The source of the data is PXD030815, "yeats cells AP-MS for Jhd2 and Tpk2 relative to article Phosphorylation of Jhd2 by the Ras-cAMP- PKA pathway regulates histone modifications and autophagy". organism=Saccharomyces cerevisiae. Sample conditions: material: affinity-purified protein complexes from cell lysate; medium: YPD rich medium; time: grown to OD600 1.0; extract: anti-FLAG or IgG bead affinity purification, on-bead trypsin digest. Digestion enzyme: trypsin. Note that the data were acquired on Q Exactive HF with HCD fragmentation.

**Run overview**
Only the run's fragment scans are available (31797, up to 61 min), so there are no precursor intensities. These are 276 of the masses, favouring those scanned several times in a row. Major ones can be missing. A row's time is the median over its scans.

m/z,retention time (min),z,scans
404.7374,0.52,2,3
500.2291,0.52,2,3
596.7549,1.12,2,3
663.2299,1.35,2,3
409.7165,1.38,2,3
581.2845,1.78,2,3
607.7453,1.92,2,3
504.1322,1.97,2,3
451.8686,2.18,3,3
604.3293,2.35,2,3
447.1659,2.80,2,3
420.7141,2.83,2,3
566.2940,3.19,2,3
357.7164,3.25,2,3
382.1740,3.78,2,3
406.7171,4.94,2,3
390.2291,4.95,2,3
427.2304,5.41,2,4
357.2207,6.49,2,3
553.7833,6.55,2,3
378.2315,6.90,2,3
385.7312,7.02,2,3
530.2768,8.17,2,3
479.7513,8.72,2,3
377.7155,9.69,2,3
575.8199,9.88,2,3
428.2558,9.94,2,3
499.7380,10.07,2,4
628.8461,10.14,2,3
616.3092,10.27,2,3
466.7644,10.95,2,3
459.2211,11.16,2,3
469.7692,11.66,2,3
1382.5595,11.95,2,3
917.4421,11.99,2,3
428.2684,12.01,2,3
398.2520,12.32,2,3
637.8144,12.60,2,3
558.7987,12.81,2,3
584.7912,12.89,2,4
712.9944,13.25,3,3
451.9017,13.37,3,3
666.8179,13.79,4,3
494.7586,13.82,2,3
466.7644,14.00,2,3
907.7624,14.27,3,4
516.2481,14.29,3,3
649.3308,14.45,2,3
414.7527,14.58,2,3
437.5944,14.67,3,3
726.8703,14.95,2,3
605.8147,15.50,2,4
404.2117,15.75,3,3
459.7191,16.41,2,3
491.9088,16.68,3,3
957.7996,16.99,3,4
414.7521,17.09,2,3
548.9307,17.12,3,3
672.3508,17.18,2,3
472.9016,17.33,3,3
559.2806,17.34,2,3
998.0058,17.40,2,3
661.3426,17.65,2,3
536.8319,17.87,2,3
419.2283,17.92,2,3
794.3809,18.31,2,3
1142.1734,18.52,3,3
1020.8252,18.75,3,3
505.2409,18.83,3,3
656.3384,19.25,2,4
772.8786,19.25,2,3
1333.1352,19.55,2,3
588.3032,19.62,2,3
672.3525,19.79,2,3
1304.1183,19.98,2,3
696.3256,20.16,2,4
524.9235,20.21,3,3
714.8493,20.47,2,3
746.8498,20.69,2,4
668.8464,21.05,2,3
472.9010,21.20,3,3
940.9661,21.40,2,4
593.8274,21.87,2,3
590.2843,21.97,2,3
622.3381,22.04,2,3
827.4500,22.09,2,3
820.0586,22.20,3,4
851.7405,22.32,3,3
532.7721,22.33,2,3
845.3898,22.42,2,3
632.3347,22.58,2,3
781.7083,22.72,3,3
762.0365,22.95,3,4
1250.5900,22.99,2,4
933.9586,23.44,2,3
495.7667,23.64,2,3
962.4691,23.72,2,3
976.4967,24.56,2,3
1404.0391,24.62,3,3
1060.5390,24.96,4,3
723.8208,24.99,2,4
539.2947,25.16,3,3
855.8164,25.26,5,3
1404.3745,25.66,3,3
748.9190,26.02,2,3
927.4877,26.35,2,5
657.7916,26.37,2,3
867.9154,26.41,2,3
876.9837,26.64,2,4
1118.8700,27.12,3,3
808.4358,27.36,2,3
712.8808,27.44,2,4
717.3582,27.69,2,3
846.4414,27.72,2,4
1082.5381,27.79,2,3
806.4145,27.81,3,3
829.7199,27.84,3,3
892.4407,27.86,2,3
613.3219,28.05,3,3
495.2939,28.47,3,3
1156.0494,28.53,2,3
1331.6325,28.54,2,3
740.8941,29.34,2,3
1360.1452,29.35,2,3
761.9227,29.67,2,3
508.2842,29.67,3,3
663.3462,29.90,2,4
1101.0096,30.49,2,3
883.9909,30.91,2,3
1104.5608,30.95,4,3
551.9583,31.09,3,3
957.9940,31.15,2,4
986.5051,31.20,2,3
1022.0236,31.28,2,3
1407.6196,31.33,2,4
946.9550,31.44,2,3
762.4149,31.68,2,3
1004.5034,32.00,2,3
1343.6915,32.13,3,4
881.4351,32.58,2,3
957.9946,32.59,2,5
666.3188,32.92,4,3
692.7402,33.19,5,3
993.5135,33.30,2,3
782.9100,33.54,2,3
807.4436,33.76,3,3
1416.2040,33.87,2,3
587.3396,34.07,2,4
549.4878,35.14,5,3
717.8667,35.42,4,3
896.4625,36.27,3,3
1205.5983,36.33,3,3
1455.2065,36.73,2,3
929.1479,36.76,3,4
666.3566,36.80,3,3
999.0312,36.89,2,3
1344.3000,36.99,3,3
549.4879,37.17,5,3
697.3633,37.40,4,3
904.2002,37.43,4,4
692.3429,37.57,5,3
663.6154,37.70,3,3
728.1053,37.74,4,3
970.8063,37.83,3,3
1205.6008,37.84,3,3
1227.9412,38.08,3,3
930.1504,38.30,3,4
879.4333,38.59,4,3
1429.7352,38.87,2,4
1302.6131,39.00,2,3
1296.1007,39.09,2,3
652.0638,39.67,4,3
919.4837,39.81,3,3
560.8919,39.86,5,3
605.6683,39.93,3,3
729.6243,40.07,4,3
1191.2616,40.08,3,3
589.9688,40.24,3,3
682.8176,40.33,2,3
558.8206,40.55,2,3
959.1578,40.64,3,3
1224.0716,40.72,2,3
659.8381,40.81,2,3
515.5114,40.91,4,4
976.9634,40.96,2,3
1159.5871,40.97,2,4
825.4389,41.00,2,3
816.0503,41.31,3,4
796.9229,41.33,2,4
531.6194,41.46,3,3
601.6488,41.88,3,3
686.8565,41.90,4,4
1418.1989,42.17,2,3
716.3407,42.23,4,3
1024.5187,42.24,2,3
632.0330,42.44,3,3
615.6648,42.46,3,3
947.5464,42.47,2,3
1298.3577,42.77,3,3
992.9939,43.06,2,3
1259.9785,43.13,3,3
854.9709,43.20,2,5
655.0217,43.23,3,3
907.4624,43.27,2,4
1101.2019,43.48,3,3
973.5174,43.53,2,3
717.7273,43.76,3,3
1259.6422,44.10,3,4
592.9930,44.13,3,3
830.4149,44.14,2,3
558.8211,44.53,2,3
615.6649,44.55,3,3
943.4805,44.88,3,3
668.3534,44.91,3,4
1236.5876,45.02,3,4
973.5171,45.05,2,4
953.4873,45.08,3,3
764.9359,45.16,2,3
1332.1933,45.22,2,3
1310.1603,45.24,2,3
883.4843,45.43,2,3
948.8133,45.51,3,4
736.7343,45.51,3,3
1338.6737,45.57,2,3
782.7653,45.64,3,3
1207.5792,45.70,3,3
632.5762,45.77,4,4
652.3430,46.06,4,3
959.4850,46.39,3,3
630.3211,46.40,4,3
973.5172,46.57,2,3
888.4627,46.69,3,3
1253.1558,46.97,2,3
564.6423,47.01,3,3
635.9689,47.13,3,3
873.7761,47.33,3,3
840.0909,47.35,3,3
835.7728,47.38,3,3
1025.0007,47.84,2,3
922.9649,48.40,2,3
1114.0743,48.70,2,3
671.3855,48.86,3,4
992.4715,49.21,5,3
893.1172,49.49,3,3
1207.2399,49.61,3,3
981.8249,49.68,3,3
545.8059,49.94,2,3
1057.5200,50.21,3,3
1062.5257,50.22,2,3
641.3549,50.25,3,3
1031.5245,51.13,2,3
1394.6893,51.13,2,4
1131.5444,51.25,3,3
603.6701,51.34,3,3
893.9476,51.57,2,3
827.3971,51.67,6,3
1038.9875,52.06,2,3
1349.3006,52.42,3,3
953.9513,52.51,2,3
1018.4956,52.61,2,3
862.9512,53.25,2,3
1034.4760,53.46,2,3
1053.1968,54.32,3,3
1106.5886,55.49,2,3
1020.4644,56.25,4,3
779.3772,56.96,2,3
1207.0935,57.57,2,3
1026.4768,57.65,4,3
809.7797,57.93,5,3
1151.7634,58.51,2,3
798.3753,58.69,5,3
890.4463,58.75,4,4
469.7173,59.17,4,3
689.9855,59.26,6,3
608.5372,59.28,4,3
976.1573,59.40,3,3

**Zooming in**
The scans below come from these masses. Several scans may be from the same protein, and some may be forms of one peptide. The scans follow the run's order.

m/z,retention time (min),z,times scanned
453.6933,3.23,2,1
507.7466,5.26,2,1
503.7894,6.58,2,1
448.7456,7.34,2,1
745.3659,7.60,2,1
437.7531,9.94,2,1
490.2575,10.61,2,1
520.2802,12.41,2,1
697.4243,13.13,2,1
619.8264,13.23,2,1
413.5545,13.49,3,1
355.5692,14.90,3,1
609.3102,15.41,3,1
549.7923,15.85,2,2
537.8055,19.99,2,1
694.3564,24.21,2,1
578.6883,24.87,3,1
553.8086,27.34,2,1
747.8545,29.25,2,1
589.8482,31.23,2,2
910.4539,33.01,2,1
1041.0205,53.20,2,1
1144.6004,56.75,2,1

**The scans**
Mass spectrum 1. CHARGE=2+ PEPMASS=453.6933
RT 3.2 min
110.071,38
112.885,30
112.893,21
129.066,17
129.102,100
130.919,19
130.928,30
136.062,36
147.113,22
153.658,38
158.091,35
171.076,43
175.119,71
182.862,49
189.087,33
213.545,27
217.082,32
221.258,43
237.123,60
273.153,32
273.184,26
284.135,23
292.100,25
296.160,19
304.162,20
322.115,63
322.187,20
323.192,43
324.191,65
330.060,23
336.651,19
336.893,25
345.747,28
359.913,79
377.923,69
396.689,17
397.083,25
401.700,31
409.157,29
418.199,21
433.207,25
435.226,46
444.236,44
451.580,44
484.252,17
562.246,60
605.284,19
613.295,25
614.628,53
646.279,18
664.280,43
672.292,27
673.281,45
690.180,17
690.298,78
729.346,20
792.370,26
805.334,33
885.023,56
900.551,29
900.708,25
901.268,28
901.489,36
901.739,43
Best match: TDQEEER, very strong
Protein: Exosome complex component CSL4 (CSL4, P53859)
Peaks accounted for: y5 at 690.298 | y1 at 175.119 | y4 at 562.246 | y5-NH3 at 673.281 | y1-NH3 at 158.091 | a2 at 189.087 | y6 at 805.334 | b2 at 217.082 | y5-H2O at 672.292 | y3 at 433.207 | y2 at 304.162 | y5-H2O^2+ at 336.651

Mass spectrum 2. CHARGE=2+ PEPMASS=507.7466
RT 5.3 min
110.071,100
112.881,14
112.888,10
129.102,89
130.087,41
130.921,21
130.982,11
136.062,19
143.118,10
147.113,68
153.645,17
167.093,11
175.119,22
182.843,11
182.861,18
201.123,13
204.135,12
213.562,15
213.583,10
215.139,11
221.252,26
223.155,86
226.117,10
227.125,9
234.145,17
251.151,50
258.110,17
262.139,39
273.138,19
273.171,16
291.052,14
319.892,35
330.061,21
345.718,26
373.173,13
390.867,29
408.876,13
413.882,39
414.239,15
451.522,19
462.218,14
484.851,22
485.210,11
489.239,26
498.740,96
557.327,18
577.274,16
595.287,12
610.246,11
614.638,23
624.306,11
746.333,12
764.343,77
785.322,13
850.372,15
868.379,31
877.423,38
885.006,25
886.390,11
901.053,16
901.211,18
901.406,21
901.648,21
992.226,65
Best match: HISNTAEDK, very strong
Protein: Actin-related protein 2/3 complex subunit 2 (ARC35, P53731)
Peaks accounted for: imm. H at 110.071 | prec-H2O^2+ at 498.740 | y1-H2O at 129.102 | a2 at 223.155 | y7 at 764.343 | y1 at 147.113 | b2 at 251.151 | y1-NH3 at 130.087 | y2 at 262.139 | y8 at 877.423 | b8 at 868.379 | b8-H2O at 850.372 | y4 at 462.218 | y3-H2O at 373.173 | internal IS at 201.123 | y7-H2O at 746.333 | b6 at 624.306

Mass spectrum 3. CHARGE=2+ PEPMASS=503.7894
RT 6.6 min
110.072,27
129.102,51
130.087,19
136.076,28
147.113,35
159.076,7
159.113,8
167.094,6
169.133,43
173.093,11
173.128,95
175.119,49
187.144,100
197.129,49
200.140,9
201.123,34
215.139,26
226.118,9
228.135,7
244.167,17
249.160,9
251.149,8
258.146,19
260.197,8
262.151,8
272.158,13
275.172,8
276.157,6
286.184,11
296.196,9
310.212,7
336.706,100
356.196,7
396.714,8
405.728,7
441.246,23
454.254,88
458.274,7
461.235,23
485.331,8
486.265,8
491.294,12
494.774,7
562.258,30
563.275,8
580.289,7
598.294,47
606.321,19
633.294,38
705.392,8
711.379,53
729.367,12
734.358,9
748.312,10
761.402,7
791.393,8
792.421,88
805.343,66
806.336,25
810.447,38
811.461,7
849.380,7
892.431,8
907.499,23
Best match: VPVIHGEQK, very strong
Protein: CTP synthase 1 (URA7, P28274) (or a close relative)
Peaks accounted for: y8^2+ at 454.254 | y6 at 711.379 | y1-H2O at 129.102 | b2 at 197.129 | y5 at 598.294 | a2 at 169.133 | y7 at 810.447 | y1 at 147.113 | imm. H at 110.072 | y8 at 907.499 | y4 at 461.235 | y2-NH3 at 258.146 | y1-NH3 at 130.087 | b3 at 296.196 | y2 at 275.172 | y7^2+ at 405.728 | internal PVI at 310.212 | y6^2+ at 356.196 | y5-H2O at 580.289

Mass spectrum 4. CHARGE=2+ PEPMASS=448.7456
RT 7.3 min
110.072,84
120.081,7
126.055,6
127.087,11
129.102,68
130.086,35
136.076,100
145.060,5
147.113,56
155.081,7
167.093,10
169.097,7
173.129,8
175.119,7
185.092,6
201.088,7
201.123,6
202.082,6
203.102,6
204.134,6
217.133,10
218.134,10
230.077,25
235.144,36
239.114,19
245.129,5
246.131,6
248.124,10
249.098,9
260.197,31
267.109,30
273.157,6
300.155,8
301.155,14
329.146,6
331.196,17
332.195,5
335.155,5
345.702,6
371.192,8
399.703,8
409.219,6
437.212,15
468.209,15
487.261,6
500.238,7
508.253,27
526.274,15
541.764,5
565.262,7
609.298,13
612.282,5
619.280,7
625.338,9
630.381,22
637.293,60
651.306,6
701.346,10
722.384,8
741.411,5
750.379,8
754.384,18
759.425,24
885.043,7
Best match: HEGLAEIK, very strong
Protein: Argininosuccinate lyase (ARG4, P04076)
Peaks accounted for: imm. H at 110.072 | y1-H2O at 129.102 | b6 at 637.293 | y1 at 147.113 | y1-NH3 at 130.086 | y2 at 260.197 | b2 at 267.109 | b5 at 508.253 | y7 at 759.425 | y6 at 630.381 | a2 at 239.114 | b4 at 437.212 | a6 at 609.298 | b2-H2O at 249.098 | b7 at 750.379 | internal EGLA at 371.192 | internal EGL at 300.155 | a7 at 722.384 | b6-H2O at 619.280 | internal AE at 201.088 | a4 at 409.219 | y7-H2O at 741.411

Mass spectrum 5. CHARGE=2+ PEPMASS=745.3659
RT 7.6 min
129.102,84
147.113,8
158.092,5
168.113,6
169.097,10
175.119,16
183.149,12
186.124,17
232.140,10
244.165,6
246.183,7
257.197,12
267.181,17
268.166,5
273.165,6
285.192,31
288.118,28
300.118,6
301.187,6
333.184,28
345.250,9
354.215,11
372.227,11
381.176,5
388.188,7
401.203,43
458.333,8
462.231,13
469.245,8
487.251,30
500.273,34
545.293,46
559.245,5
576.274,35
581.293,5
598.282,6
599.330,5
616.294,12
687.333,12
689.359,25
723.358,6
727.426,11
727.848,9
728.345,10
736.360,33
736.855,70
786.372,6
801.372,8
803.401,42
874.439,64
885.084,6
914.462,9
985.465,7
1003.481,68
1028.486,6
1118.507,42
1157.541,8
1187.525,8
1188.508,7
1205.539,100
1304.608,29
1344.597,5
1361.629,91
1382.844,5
Best match: KGVSDEANLNETGR, very strong
Protein: ATP synthase subunit alpha, mitochondrial (ATP1, P07251)
Peaks accounted for: y11 at 1205.539 | y13 at 1361.629 | prec-NH3^2+ at 736.855 | y9 at 1003.481 | y8 at 874.439 | y10 at 1118.507 | y7 at 803.401 | y5 at 576.274 | prec-H2O^2+ at 736.360 | b3 at 285.192 | b5 at 487.251 | y12 at 1304.608 | internal ETG at 288.118 | y6 at 689.359 | b3-H2O at 267.181 | b2 at 186.124 | y1 at 175.119 | y4 at 462.231 | b6 at 616.294 | b7 at 687.333 | a3 at 257.197 | b4-H2O at 354.215 | b4 at 372.227 | b2-NH3 at 169.097 | y2 at 232.140 | b9 at 914.462 | y11-H2O at 1187.525 | b11 at 1157.541 | b8 at 801.372 | b5-H2O at 469.245 | y11-NH3 at 1188.508 | y9-H2O at 985.465 | b6-H2O at 598.282 | y7-NH3 at 786.372 | b2-H2O at 168.113 | y5-NH3 at 559.245 | y1-NH3 at 158.092 | b3-NH3 at 268.166 | y13-NH3 at 1344.597

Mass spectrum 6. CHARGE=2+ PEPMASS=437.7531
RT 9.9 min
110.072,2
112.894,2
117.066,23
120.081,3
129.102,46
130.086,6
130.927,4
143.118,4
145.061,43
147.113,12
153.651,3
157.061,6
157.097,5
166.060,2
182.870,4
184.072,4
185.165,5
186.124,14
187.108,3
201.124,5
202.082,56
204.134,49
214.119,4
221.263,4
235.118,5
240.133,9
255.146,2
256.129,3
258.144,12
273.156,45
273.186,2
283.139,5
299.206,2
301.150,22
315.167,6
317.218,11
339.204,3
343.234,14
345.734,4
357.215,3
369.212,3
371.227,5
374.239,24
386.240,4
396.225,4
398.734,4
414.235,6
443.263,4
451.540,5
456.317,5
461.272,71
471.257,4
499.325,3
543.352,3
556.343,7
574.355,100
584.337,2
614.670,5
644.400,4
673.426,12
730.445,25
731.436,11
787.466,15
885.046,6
Best match: SGGVISGIGK, very strong
Protein: CTP synthase 1 (URA7, P28274) (or a close relative)
Peaks accounted for: y6 at 574.355 | y5 at 461.272 | b3 at 202.082 | y2 at 204.134 | y1-H2O at 129.102 | a4 at 273.156 | b2 at 145.061 | y8 at 730.445 | y4 at 374.239 | a2 at 117.066 | b4 at 301.150 | y9 at 787.466 | y2-H2O at 186.124 | internal ISG at 258.144 | y1 at 147.113 | y7 at 673.426 | y3 at 317.218 | internal ISG-H2O at 240.133 | y6-H2O at 556.343 | internal SGIG at 315.167 | b5 at 414.235 | y1-NH3 at 130.086 | internal GV at 157.097 | b4-H2O at 283.139 | internal IS at 201.124 | internal ISGI at 371.227 | y5-H2O at 443.263 | internal GGV at 214.119 | a5 at 386.240 | b5-H2O at 396.225 | b3-H2O at 184.072 | y4-NH3 at 357.215 | y2-NH3 at 187.108 | y3-H2O at 299.206

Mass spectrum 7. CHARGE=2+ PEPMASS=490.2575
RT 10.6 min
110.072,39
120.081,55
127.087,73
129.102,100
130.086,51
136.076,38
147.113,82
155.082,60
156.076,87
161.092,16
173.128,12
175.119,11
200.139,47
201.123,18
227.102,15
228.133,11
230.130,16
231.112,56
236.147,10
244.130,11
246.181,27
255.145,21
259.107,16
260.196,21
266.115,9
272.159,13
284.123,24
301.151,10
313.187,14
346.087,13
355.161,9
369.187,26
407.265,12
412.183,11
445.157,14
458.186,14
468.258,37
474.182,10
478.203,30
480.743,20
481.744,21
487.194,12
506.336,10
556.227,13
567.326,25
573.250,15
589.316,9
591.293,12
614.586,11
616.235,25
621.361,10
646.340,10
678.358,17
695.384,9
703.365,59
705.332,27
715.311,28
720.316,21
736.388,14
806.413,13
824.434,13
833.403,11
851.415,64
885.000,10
Best match: KDDDVFLK, very strong
Protein: Tryptophan--tRNA ligase, cytoplasmic (WRS1, Q12109)
Peaks accounted for: y1-H2O at 129.102 | y1 at 147.113 | y7 at 851.415 | imm. F at 120.081 | y1-NH3 at 130.086 | prec-NH3^2+ at 481.744 | b6 at 720.316 | y2 at 260.196 | b2-NH3 at 227.102 | b5 at 573.250 | y6 at 736.388 | internal DDDV at 445.157 | b5-NH3 at 556.227 | internal DDD at 346.087 | y3 at 407.265 | b2 at 244.130 | b7 at 833.403 | b4 at 474.182 | y4 at 506.336 | y5 at 621.361

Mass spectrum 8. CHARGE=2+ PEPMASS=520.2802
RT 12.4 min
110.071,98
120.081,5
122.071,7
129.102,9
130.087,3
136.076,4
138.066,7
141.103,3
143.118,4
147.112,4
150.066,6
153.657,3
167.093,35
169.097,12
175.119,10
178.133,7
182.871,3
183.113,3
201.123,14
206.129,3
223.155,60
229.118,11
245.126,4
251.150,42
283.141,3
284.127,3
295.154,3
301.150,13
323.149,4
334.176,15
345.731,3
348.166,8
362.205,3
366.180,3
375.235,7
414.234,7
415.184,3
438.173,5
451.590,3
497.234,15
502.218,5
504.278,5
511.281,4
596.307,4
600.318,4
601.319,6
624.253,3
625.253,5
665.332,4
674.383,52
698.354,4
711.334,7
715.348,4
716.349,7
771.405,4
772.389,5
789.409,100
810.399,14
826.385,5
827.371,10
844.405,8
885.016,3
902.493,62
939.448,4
Best match: HLDGIELSR, very strong
Protein: ATP synthase subunit alpha, mitochondrial (ATP1, P07251)
Peaks accounted for: y7 at 789.409 | imm. H at 110.071 | y8 at 902.493 | a2 at 223.155 | y6 at 674.383 | b2 at 251.150 | internal LS at 201.123 | internal LD at 229.118 | y1 at 175.119 | b3-H2O at 348.166 | y3 at 375.235 | y4 at 504.278 | y7-NH3 at 772.389 | y2-NH3 at 245.126 | y7-H2O at 771.405 | b3 at 366.180 | internal LS-H2O at 183.113 | internal DGIE at 415.184

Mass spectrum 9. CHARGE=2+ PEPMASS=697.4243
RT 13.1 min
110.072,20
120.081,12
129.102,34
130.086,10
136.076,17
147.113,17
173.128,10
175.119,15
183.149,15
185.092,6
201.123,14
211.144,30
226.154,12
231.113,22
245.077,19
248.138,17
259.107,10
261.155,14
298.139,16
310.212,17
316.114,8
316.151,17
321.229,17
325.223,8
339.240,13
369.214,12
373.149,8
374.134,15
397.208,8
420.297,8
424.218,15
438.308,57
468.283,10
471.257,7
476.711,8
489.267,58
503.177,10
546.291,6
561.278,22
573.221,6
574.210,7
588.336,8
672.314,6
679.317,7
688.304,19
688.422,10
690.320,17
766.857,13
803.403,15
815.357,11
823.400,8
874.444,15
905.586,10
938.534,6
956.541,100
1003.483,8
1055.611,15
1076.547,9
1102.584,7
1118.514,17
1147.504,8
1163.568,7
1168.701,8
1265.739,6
Best match: KPIVPGTIVPSGTK, very strong
Protein: Probable 2-methylcitrate dehydratase (PDH1, Q12428)
Peaks accounted for: y10 at 956.541 | y5 at 489.267 | b4 at 438.308 | y1-H2O at 129.102 | internal PIV at 310.212 | y1 at 147.113 | b3-H2O at 321.229 | y11 at 1055.611 | b3 at 339.240 | b2 at 226.154 | internal PGTI at 369.214 | internal PGTIV at 468.283 | prec-H2O^2+ at 688.422 | b9 at 905.586 | y1-NH3 at 130.086 | y6 at 588.336 | b4-H2O at 420.297 | y12 at 1168.701 | y5-H2O at 471.257 | y10-H2O at 938.534 | y13 at 1265.739

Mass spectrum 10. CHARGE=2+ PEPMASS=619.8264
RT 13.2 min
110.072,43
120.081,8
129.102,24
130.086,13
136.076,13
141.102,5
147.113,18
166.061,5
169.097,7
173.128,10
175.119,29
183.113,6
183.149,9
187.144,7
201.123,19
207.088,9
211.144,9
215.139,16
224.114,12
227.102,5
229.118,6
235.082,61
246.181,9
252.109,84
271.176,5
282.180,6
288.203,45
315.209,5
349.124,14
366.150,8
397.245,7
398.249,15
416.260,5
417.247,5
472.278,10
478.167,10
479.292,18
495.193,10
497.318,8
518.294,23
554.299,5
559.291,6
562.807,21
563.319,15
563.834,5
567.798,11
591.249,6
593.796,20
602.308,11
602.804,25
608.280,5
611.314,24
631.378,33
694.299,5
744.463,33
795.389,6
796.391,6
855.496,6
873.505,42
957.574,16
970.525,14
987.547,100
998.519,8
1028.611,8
Best match: NHNELLTEIR, very strong
Protein: ATP synthase subunit alpha, mitochondrial (ATP1, P07251)
Peaks accounted for: y8 at 987.547 | b2 at 252.109 | b2-NH3 at 235.082 | y2 at 288.203 | imm. H at 110.072 | y7 at 873.505 | y5 at 631.378 | y6 at 744.463 | y1 at 175.119 | prec-NH3^2+ at 611.314 | y4 at 518.294 | y9^2+ at 562.807 | internal LT at 215.139 | b3-NH3 at 349.124 | y8-NH3 at 970.525 | a2 at 224.114 | b4-NH3 at 478.167 | b4 at 495.193 | b3 at 366.150 | internal LT-CO at 187.144 | y7-H2O at 855.496 | b5-NH3 at 591.249 | b5 at 608.280 | y9-NH3^2+ at 554.299 | y3 at 417.247 | y2-NH3 at 271.176

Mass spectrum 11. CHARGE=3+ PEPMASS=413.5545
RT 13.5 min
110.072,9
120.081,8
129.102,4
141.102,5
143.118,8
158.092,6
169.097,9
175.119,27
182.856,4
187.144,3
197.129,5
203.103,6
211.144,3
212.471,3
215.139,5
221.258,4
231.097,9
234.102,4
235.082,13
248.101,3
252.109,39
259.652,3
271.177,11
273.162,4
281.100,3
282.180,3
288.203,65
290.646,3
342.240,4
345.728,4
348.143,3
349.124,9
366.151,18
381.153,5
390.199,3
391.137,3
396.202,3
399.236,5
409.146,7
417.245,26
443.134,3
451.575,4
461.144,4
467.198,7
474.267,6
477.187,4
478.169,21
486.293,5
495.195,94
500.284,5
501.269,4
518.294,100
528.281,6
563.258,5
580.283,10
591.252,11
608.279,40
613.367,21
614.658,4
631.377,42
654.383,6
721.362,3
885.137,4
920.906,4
Same neutral mass as scan 10, in a different charge state and at about the same time. Recurring here: that scan's b3, b4, b5, y1, y2, y3, y4 and y5.
Best match: NHNELLTEIR, very strong
Protein: ATP synthase subunit alpha, mitochondrial (ATP1, P07251)
Peaks accounted for: y4 at 518.294 | b4 at 495.195 | y2 at 288.203 | y5 at 631.377 | b5 at 608.279 | b2 at 252.109 | y1 at 175.119 | y3 at 417.245 | y5-H2O at 613.367 | b4-NH3 at 478.169 | b3 at 366.151 | b2-NH3 at 235.082 | y2-NH3 at 271.177 | b5-NH3 at 591.252 | a5 at 580.283 | b3-NH3 at 349.124 | imm. H at 110.072 | internal TE at 231.097 | a4 at 467.198 | y1-NH3 at 158.092 | internal TE-CO at 203.103 | internal HNE at 381.153 | y4-H2O at 500.284 | internal LT-H2O at 197.129 | y3-H2O at 399.236 | internal LT at 215.139 | y4-NH3 at 501.269 | b4-H2O at 477.187 | b4^2+ at 248.101 | internal LT-CO at 187.144 | y4^2+ at 259.652 | b3-H2O at 348.143 | b6 at 721.362

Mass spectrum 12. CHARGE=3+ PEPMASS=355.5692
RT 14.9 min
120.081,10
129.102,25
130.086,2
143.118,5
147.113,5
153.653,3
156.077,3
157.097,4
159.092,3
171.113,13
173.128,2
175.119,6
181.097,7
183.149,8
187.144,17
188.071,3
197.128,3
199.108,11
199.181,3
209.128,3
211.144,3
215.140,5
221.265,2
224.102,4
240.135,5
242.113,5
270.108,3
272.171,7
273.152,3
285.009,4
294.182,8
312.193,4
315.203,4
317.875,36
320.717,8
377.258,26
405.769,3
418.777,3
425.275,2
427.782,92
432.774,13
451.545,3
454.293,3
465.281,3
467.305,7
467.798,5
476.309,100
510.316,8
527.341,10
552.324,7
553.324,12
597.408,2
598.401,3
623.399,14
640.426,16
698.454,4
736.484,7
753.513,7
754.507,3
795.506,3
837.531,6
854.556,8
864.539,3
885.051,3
Best match: LPTIIVRPR, strong; else LPTLIVRPR, very weak
The I/L forms fit the peaks equally well.
Protein: Malate synthase 1 (MLS1, P30952) (or a close relative)
Peaks accounted for (top candidate): y8^2+ at 476.309 | y7^2+ at 427.782 | y8^3+ at 317.875 | y6^2+ at 377.258 | internal TI-CO at 187.144 | y5 at 640.426 | y5-NH3 at 623.399 | internal PT-CO at 171.113 | internal PT at 199.108 | y4 at 527.341 | y4-NH3 at 510.316 | y5^2+ at 320.717 | a2 at 183.149 | y7 at 854.556 | b3-H2O at 294.182 | y2 at 272.171 | y8-H2O^2+ at 467.305 | y6-NH3 at 736.484 | internal PT-H2O at 181.097 | y6 at 753.513 | y1 at 175.119 | y7-NH3 at 837.531 | internal TI at 215.140 | y8-NH3^2+ at 467.798 | b3 at 312.193 | b2 at 211.144 | y7-H2O^2+ at 418.777 | internal TI-H2O at 197.128 | b4 at 425.275

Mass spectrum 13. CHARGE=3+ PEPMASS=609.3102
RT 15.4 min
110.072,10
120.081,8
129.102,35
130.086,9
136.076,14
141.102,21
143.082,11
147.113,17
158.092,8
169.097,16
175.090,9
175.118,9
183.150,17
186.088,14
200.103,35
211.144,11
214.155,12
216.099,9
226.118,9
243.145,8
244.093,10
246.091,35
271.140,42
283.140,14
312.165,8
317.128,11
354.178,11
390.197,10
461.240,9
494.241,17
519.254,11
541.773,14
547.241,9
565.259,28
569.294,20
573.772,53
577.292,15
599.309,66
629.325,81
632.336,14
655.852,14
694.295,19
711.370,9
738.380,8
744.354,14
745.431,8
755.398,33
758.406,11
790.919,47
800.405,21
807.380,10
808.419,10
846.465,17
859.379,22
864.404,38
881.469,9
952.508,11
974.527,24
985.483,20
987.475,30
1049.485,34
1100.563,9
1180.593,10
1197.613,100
Best match: GGMAAQIPIKDDPAANEK, very strong
Protein: Malate synthase 1 (MLS1, P30952)
Peaks accounted for: y6 at 629.325 | y15^2+ at 790.919 | internal AAQ at 271.140 | internal AQ at 200.103 | y1-H2O at 129.102 | b3 at 246.091 | y14^2+ at 755.398 | y9 at 987.475 | y8 at 859.379 | internal PA-CO at 141.102 | internal PIKDD at 569.294 | y9^2+ at 494.241 | internal IP-CO at 183.150 | y1 at 147.113 | internal PA at 169.097 | y10-H2O^2+ at 541.773 | internal AN at 186.088 | y7 at 744.354 | y12^2+ at 655.852 | internal PAAN at 354.178 | b4 at 317.128 | internal IP at 211.144 | internal AA at 143.082 | y3 at 390.197 | y11-NH3 at 1180.593 | internal NE at 244.093 | y13-NH3^2+ at 711.370 | internal NE-CO at 216.099 | y10 at 1100.563 | y1-NH3 at 130.086 | y4 at 461.240 | internal AN-CO at 158.092

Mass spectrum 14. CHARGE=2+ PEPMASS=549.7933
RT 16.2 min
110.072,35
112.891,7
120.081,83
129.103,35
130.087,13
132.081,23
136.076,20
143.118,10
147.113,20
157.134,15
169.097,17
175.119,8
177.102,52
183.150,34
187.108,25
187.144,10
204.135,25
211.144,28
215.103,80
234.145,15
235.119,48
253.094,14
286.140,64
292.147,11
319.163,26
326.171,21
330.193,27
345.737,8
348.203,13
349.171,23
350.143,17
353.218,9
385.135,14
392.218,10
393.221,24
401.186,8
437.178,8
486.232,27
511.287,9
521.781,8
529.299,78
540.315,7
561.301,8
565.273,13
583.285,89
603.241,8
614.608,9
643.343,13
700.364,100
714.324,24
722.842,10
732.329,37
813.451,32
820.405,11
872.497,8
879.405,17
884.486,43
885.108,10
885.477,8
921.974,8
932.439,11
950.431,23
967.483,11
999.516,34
Best match: VDALGNPIDGK, very strong
Protein: ATP synthase subunit alpha, mitochondrial (ATP1, P07251)
Peaks accounted for: y7 at 700.364 | b2 at 215.103 | y5 at 529.299 | b3 at 286.140 | y9 at 884.486 | y1-H2O at 129.103 | y10 at 999.516 | y8 at 813.451 | y3 at 319.163 | a2 at 187.108 | y2 at 204.135 | internal PID at 326.171 | y1 at 147.113 | y6 at 643.343 | y1-NH3 at 130.087 | y5-H2O at 511.287

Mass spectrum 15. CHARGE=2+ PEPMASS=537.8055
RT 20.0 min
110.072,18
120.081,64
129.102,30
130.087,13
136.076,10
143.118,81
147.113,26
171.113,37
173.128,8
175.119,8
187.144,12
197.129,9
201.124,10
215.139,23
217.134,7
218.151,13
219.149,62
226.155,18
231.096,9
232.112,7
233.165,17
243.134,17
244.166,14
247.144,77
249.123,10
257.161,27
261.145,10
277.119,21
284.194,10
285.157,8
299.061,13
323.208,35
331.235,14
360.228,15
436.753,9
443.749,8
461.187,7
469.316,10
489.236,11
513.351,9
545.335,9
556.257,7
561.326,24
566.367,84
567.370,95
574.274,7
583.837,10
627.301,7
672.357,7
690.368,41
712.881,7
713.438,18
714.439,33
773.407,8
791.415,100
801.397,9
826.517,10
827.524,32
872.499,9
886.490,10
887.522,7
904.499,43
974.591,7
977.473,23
Best match: GLLTETELAK, very strong
Protein: Argininosuccinate lyase (ARG4, P04076)
Peaks accounted for: y7 at 791.415 | a2 at 143.118 | y8 at 904.499 | y6 at 690.368 | b2 at 171.113 | y1-H2O at 129.102 | y1 at 147.113 | y5 at 561.326 | y3 at 331.235 | y1-NH3 at 130.087 | y2 at 218.151 | y2-NH3 at 201.124 | b3 at 284.194 | y8-H2O at 886.490 | y7-H2O at 773.407 | y8-H2O^2+ at 443.749 | y6-H2O at 672.357 | internal TETE at 461.187

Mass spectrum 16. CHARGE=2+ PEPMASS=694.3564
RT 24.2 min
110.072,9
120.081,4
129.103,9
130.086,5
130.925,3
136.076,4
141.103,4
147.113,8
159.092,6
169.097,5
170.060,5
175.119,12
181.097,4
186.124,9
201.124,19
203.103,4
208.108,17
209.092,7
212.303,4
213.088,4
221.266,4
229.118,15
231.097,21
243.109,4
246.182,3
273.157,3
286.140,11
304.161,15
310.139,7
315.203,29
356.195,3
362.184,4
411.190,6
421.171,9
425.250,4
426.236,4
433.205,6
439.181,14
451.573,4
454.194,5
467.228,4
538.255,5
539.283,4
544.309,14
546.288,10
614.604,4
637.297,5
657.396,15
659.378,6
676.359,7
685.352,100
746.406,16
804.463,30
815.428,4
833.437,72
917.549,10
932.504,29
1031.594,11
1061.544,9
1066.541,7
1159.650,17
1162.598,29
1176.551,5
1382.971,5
Best match: QPTEVSSILEER, very strong
Protein: ATP synthase subunit alpha, mitochondrial (ATP1, P07251)
Peaks accounted for: prec-H2O^2+ at 685.352 | y7 at 833.437 | y10 at 1162.598 | y8 at 932.504 | internal TE at 231.097 | internal SI at 201.124 | b2-H2O at 208.108 | y6 at 746.406 | y2 at 304.161 | internal EV at 229.118 | b4-NH3 at 439.181 | y1 at 175.119 | y4 at 546.288 | y9 at 1061.544 | b10-H2O at 1066.541 | b2-NH3 at 209.092 | b3-NH3 at 310.139 | y5 at 659.378 | y3 at 433.205 | b5-NH3 at 538.255 | internal TE-H2O at 213.088 | y7-H2O at 815.428 | internal TE-CO at 203.103

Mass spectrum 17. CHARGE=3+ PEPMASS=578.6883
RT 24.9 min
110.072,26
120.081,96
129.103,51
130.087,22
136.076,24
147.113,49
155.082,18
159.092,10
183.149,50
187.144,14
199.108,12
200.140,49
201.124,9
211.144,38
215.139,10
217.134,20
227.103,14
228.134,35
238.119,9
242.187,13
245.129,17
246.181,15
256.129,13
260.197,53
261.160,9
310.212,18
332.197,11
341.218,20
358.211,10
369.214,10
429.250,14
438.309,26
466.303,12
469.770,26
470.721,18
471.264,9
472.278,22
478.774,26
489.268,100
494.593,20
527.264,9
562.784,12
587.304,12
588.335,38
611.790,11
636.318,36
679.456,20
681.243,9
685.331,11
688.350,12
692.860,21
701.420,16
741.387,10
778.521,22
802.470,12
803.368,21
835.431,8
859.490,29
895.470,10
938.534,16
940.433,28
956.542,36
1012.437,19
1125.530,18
Relative to scan 9, this peptide measures about 340.21 Da heavier. The peaks in common include scan 9's y1, y5, y6 and y10. Moved by the same mass: scan 9's b3 to 679.456 (b6 here), b4 to 778.521 (b7 here).
Best match: NIIKPIVPGTIVPSGTK, very strong
Protein: Probable 2-methylcitrate dehydratase (PDH1, Q12428)
Peaks accounted for: y5 at 489.268 | y1-H2O at 129.103 | y1 at 147.113 | a2 at 200.140 | y6 at 588.335 | y10 at 956.542 | b2 at 228.134 | y9 at 859.490 | internal KPIV at 438.309 | y10-H2O^2+ at 469.770 | y10^2+ at 478.774 | b7 at 778.521 | y1-NH3 at 130.087 | b3 at 341.218 | b6 at 679.456 | internal PIV at 310.212 | y10-H2O at 938.534 | y7 at 701.420 | internal PGT at 256.129 | y8 at 802.470 | internal PGTI at 369.214 | internal PGT-H2O at 238.119

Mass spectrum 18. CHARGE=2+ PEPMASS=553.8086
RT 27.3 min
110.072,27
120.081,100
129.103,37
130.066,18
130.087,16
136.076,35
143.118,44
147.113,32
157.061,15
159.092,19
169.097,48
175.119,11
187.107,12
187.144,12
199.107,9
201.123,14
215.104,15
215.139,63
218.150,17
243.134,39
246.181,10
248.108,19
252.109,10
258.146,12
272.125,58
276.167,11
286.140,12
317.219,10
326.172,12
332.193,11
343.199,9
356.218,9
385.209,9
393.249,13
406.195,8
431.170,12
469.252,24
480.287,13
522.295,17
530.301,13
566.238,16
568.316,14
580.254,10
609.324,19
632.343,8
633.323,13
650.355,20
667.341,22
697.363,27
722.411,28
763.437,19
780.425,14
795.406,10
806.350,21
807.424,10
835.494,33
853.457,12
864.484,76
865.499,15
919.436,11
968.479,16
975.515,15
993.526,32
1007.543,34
Best match: IETLQEFVK, very strong
Protein: Tryptophan--tRNA ligase, cytoplasmic (WRS1, Q12109)
Peaks accounted for: imm. F at 120.081 | y7 at 864.484 | a2 at 215.139 | b2 at 243.134 | y1-H2O at 129.103 | y1 at 147.113 | y8 at 993.526 | y5 at 650.355 | y6 at 763.437 | y4 at 522.295 | y1-NH3 at 130.087 | y8-H2O at 975.515 | y3 at 393.249 | y5-NH3 at 633.323 | b3-H2O at 326.172 | y2 at 246.181 | internal TLQ at 343.199 | y5-H2O at 632.343

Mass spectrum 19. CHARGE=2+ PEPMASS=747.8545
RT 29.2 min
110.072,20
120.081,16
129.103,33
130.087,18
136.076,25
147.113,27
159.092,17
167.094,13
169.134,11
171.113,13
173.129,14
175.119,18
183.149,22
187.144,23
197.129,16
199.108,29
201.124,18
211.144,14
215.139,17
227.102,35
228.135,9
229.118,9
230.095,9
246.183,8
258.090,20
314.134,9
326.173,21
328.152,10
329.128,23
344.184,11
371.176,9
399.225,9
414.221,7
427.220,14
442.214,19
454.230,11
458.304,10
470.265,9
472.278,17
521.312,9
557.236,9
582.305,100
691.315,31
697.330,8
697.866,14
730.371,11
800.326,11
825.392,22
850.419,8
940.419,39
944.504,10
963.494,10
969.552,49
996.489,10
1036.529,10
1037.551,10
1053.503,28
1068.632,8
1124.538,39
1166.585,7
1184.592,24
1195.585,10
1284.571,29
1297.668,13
Best match: IPC[Carbamidomethyl]AIDQDPYFR, very strong
Protein: Tryptophan--tRNA ligase, cytoplasmic (WRS1, Q12109)
Peaks accounted for: y4 at 582.305 | y7 at 940.419 | y9 at 1124.538 | y11^2+ at 691.315 | y10 at 1284.571 | y8 at 1053.503 | imm. Y at 136.076 | internal PC[Carbamidomethyl]A at 329.128 | a2 at 183.149 | y6 at 825.392 | b4 at 442.214 | y1 at 175.119 | imm. F at 120.081 | b2 at 211.144 | internal PC[Carbamidomethyl]AID at 557.236 | b3 at 371.176 | y5 at 697.330 | a4 at 414.221

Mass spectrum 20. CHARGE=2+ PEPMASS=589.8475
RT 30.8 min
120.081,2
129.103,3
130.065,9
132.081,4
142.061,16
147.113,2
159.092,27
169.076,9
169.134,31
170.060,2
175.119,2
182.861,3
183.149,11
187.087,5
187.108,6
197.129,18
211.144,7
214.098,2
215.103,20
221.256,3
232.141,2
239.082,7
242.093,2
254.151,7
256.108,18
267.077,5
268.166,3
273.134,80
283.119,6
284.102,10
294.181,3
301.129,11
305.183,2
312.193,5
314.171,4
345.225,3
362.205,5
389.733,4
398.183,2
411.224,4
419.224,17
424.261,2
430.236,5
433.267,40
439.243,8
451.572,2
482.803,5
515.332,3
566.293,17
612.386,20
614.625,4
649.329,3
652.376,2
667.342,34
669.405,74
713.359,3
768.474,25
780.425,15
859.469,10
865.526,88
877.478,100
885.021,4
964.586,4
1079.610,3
Best match: VDVPVGPGLLGR, very strong
Protein: ATP synthase subunit alpha, mitochondrial (ATP1, P07251)
Peaks accounted for: y9 at 865.526 | y7 at 669.405 | y9^2+ at 433.267 | y8 at 768.474 | b2 at 215.103 | y6 at 612.386 | internal PVG at 254.151 | a2 at 187.108 | y10^2+ at 482.803 | b3 at 314.171 | y10 at 964.586 | b4 at 411.224 | y5 at 515.332 | y3 at 345.225 | internal PGL at 268.166 | y7-NH3 at 652.376 | y2 at 232.141 | y1 at 175.119

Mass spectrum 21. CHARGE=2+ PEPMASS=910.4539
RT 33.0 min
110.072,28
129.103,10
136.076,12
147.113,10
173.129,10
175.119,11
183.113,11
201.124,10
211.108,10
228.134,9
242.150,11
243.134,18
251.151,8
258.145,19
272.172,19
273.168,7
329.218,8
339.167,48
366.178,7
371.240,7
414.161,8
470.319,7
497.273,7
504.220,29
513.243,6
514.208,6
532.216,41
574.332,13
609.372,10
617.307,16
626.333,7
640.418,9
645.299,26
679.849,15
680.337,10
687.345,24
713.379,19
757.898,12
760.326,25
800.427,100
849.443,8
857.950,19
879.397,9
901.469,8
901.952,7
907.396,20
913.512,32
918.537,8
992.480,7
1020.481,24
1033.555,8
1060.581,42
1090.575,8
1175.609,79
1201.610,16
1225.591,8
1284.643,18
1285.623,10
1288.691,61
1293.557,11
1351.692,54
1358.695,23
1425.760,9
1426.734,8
Best match: SGSYHLDFLPETANIR, very strong
Protein: Malate synthase 1 (MLS1, P30952)
Peaks accounted for: y7 at 800.427 | y10 at 1175.609 | y11 at 1288.691 | y9 at 1060.581 | b5 at 532.216 | y8 at 913.512 | a5 at 504.220 | imm. H at 110.072 | b6 at 645.299 | b7 at 760.326 | b9 at 1020.481 | b8 at 907.396 | y12^2+ at 713.379 | a6 at 617.307 | y5 at 574.332 | imm. Y at 136.076 | y1 at 175.119 | y12 at 1425.760 | a8 at 879.397 | internal NI at 228.134 | internal HL at 251.151 | internal HLD at 366.178 | a9 at 992.480 | internal HLDF at 513.243 | b5-H2O at 514.208

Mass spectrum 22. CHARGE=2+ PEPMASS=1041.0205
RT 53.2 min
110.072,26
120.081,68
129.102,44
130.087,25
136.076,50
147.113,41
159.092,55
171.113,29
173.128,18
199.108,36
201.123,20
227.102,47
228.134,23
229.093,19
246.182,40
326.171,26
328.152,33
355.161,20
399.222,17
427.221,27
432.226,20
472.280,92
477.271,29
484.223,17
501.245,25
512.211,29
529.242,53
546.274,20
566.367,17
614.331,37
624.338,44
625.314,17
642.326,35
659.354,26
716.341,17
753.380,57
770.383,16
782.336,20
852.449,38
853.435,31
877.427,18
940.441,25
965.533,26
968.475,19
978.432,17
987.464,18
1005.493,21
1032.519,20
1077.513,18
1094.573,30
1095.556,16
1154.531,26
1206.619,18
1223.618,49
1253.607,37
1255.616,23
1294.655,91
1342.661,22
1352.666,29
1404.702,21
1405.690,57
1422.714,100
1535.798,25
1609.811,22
Best match: FGLNNIQAEELVEFSSGVK, strong
Protein: ATP synthase subunit alpha, mitochondrial (ATP1, P07251)
Peaks accounted for: y13 at 1422.714 | y12 at 1294.655 | imm. F at 120.081 | y13-NH3 at 1405.690 | y7 at 753.380 | b5-NH3 at 529.242 | y11 at 1223.618 | y6 at 624.338 | y1-H2O at 129.102 | y1 at 147.113 | y2 at 246.182 | y8 at 852.449 | b6-NH3 at 642.326 | y10 at 1094.573 | internal GL at 171.113 | y5 at 477.271 | b6 at 659.354 | y9 at 965.533 | y1-NH3 at 130.087 | y14 at 1535.798 | internal LN at 228.134 | y13-H2O at 1404.702 | b5 at 546.274 | prec-NH3^2+ at 1032.519 | b4 at 432.226 | internal NN at 229.093 | b7-NH3 at 770.383

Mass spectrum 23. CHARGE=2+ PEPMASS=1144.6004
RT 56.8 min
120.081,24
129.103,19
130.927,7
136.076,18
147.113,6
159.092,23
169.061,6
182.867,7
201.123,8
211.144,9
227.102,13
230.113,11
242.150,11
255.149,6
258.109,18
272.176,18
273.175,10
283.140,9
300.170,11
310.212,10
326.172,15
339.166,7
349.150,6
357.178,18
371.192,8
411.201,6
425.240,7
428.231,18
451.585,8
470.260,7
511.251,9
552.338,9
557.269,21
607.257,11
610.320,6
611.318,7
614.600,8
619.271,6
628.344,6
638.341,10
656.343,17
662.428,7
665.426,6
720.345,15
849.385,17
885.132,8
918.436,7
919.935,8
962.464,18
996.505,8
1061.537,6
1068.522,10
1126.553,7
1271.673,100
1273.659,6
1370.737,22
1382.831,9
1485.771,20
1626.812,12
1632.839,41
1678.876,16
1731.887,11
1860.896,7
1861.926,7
Best match: WLQEVFDVPLVIELTDDEK, strong
Protein: Tryptophan--tRNA ligase, cytoplasmic (WRS1, Q12109)
Peaks accounted for: y11 at 1271.673 | y14 at 1632.839 | imm. F at 120.081 | imm. W at 159.092 | y12 at 1370.737 | b4 at 557.269 | y13 at 1485.771 | y1-H2O at 129.103 | a2 at 272.176 | internal QE at 258.109 | internal QEV at 357.178 | y8 at 962.464 | b3 at 428.231 | y7 at 849.385 | b5 at 656.343 | y6 at 720.345 | y5 at 607.257 | internal LQ at 242.150 | b2 at 300.170 | internal QE-CO at 230.113 | y15 at 1731.887 | internal VPL at 310.212 | internal PLVIE at 552.338 | internal PL at 211.144 | internal LQE at 371.192 | internal LQEV at 470.260 | internal QEV-H2O at 339.166 | internal DVPL at 425.240 | b7 at 918.436 | a5 at 628.344 | y9 at 1061.537 | y1 at 147.113 | b3-NH3 at 411.201 | internal PLVIEL at 665.426

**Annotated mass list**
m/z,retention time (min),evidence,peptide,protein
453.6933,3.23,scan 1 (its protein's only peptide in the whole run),TDQEEER,CSL4 (rests on one peptide)
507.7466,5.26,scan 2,HISNTAEDK,ARC35
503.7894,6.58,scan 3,VPVIHGEQK,URA7 (or a close relative)
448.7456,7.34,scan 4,HEGLAEIK,ARG4
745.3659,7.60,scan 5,KGVSDEANLNETGR,ATP1
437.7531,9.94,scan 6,SGGVISGIGK,URA7 (or a close relative)
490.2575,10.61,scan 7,KDDDVFLK,WRS1
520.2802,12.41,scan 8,HLDGIELSR,ATP1
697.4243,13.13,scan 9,KPIVPGTIVPSGTK,PDH1
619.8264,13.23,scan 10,NHNELLTEIR,ATP1
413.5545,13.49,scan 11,NHNELLTEIR,ATP1
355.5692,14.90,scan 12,LPTIIVRPR,MLS1 (or a close relative)
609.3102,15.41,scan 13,GGMAAQIPIKDDPAANEK,MLS1
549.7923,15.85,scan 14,VDALGNPIDGK,ATP1
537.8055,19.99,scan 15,GLLTETELAK,ARG4
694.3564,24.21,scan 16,QPTEVSSILEER,ATP1
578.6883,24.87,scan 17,NIIKPIVPGTIVPSGTK,PDH1
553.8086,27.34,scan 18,IETLQEFVK,WRS1
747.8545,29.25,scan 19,IPC[Carbamidomethyl]AIDQDPYFR,WRS1
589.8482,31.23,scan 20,VDVPVGPGLLGR,ATP1
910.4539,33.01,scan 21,SGSYHLDFLPETANIR,MLS1
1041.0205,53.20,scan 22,FGLNNIQAEELVEFSSGVK,ATP1
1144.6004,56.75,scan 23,WLQEVFDVPLVIELTDDEK,WRS1

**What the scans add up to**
- Scans 3 and 6: 2 peptides of CTP synthase 1 (URA7, P28274). These scans cover residues 7-16 and 183-191 of its 579 residues. Each could also come from a close relative.
- Scans 4 and 15: 2 peptides of Argininosuccinate lyase (ARG4, P04076). These scans cover residues 53-62 and 64-71 of its 463 residues.
- Scans 5, 8, 10, 11, 14, 16, 20 and 22: 7 peptides of ATP synthase subunit alpha, mitochondrial (ATP1, P07251). These scans cover residues 41-52, 54-67, 79-97, 132-143, 145-155, 489-497 and 512-521 of its 545 residues.
- Scans 7, 18, 19 and 23: 4 peptides of Tryptophan--tRNA ligase, cytoplasmic (WRS1, Q12109). These scans cover residues 129-147, 253-264, 353-360 and 381-389 of its 432 residues.
- Scans 9 and 17: 2 peptides of Probable 2-methylcitrate dehydratase (PDH1, Q12428). These scans cover residues 84-100 of its 516 residues.
- Scans 12, 13 and 21: 3 peptides of Malate synthase 1 (MLS1, P30952). These scans cover residues 67-82, 171-179 and 339-356 of its 554 residues. 1 of the peptides could also come from a close relative.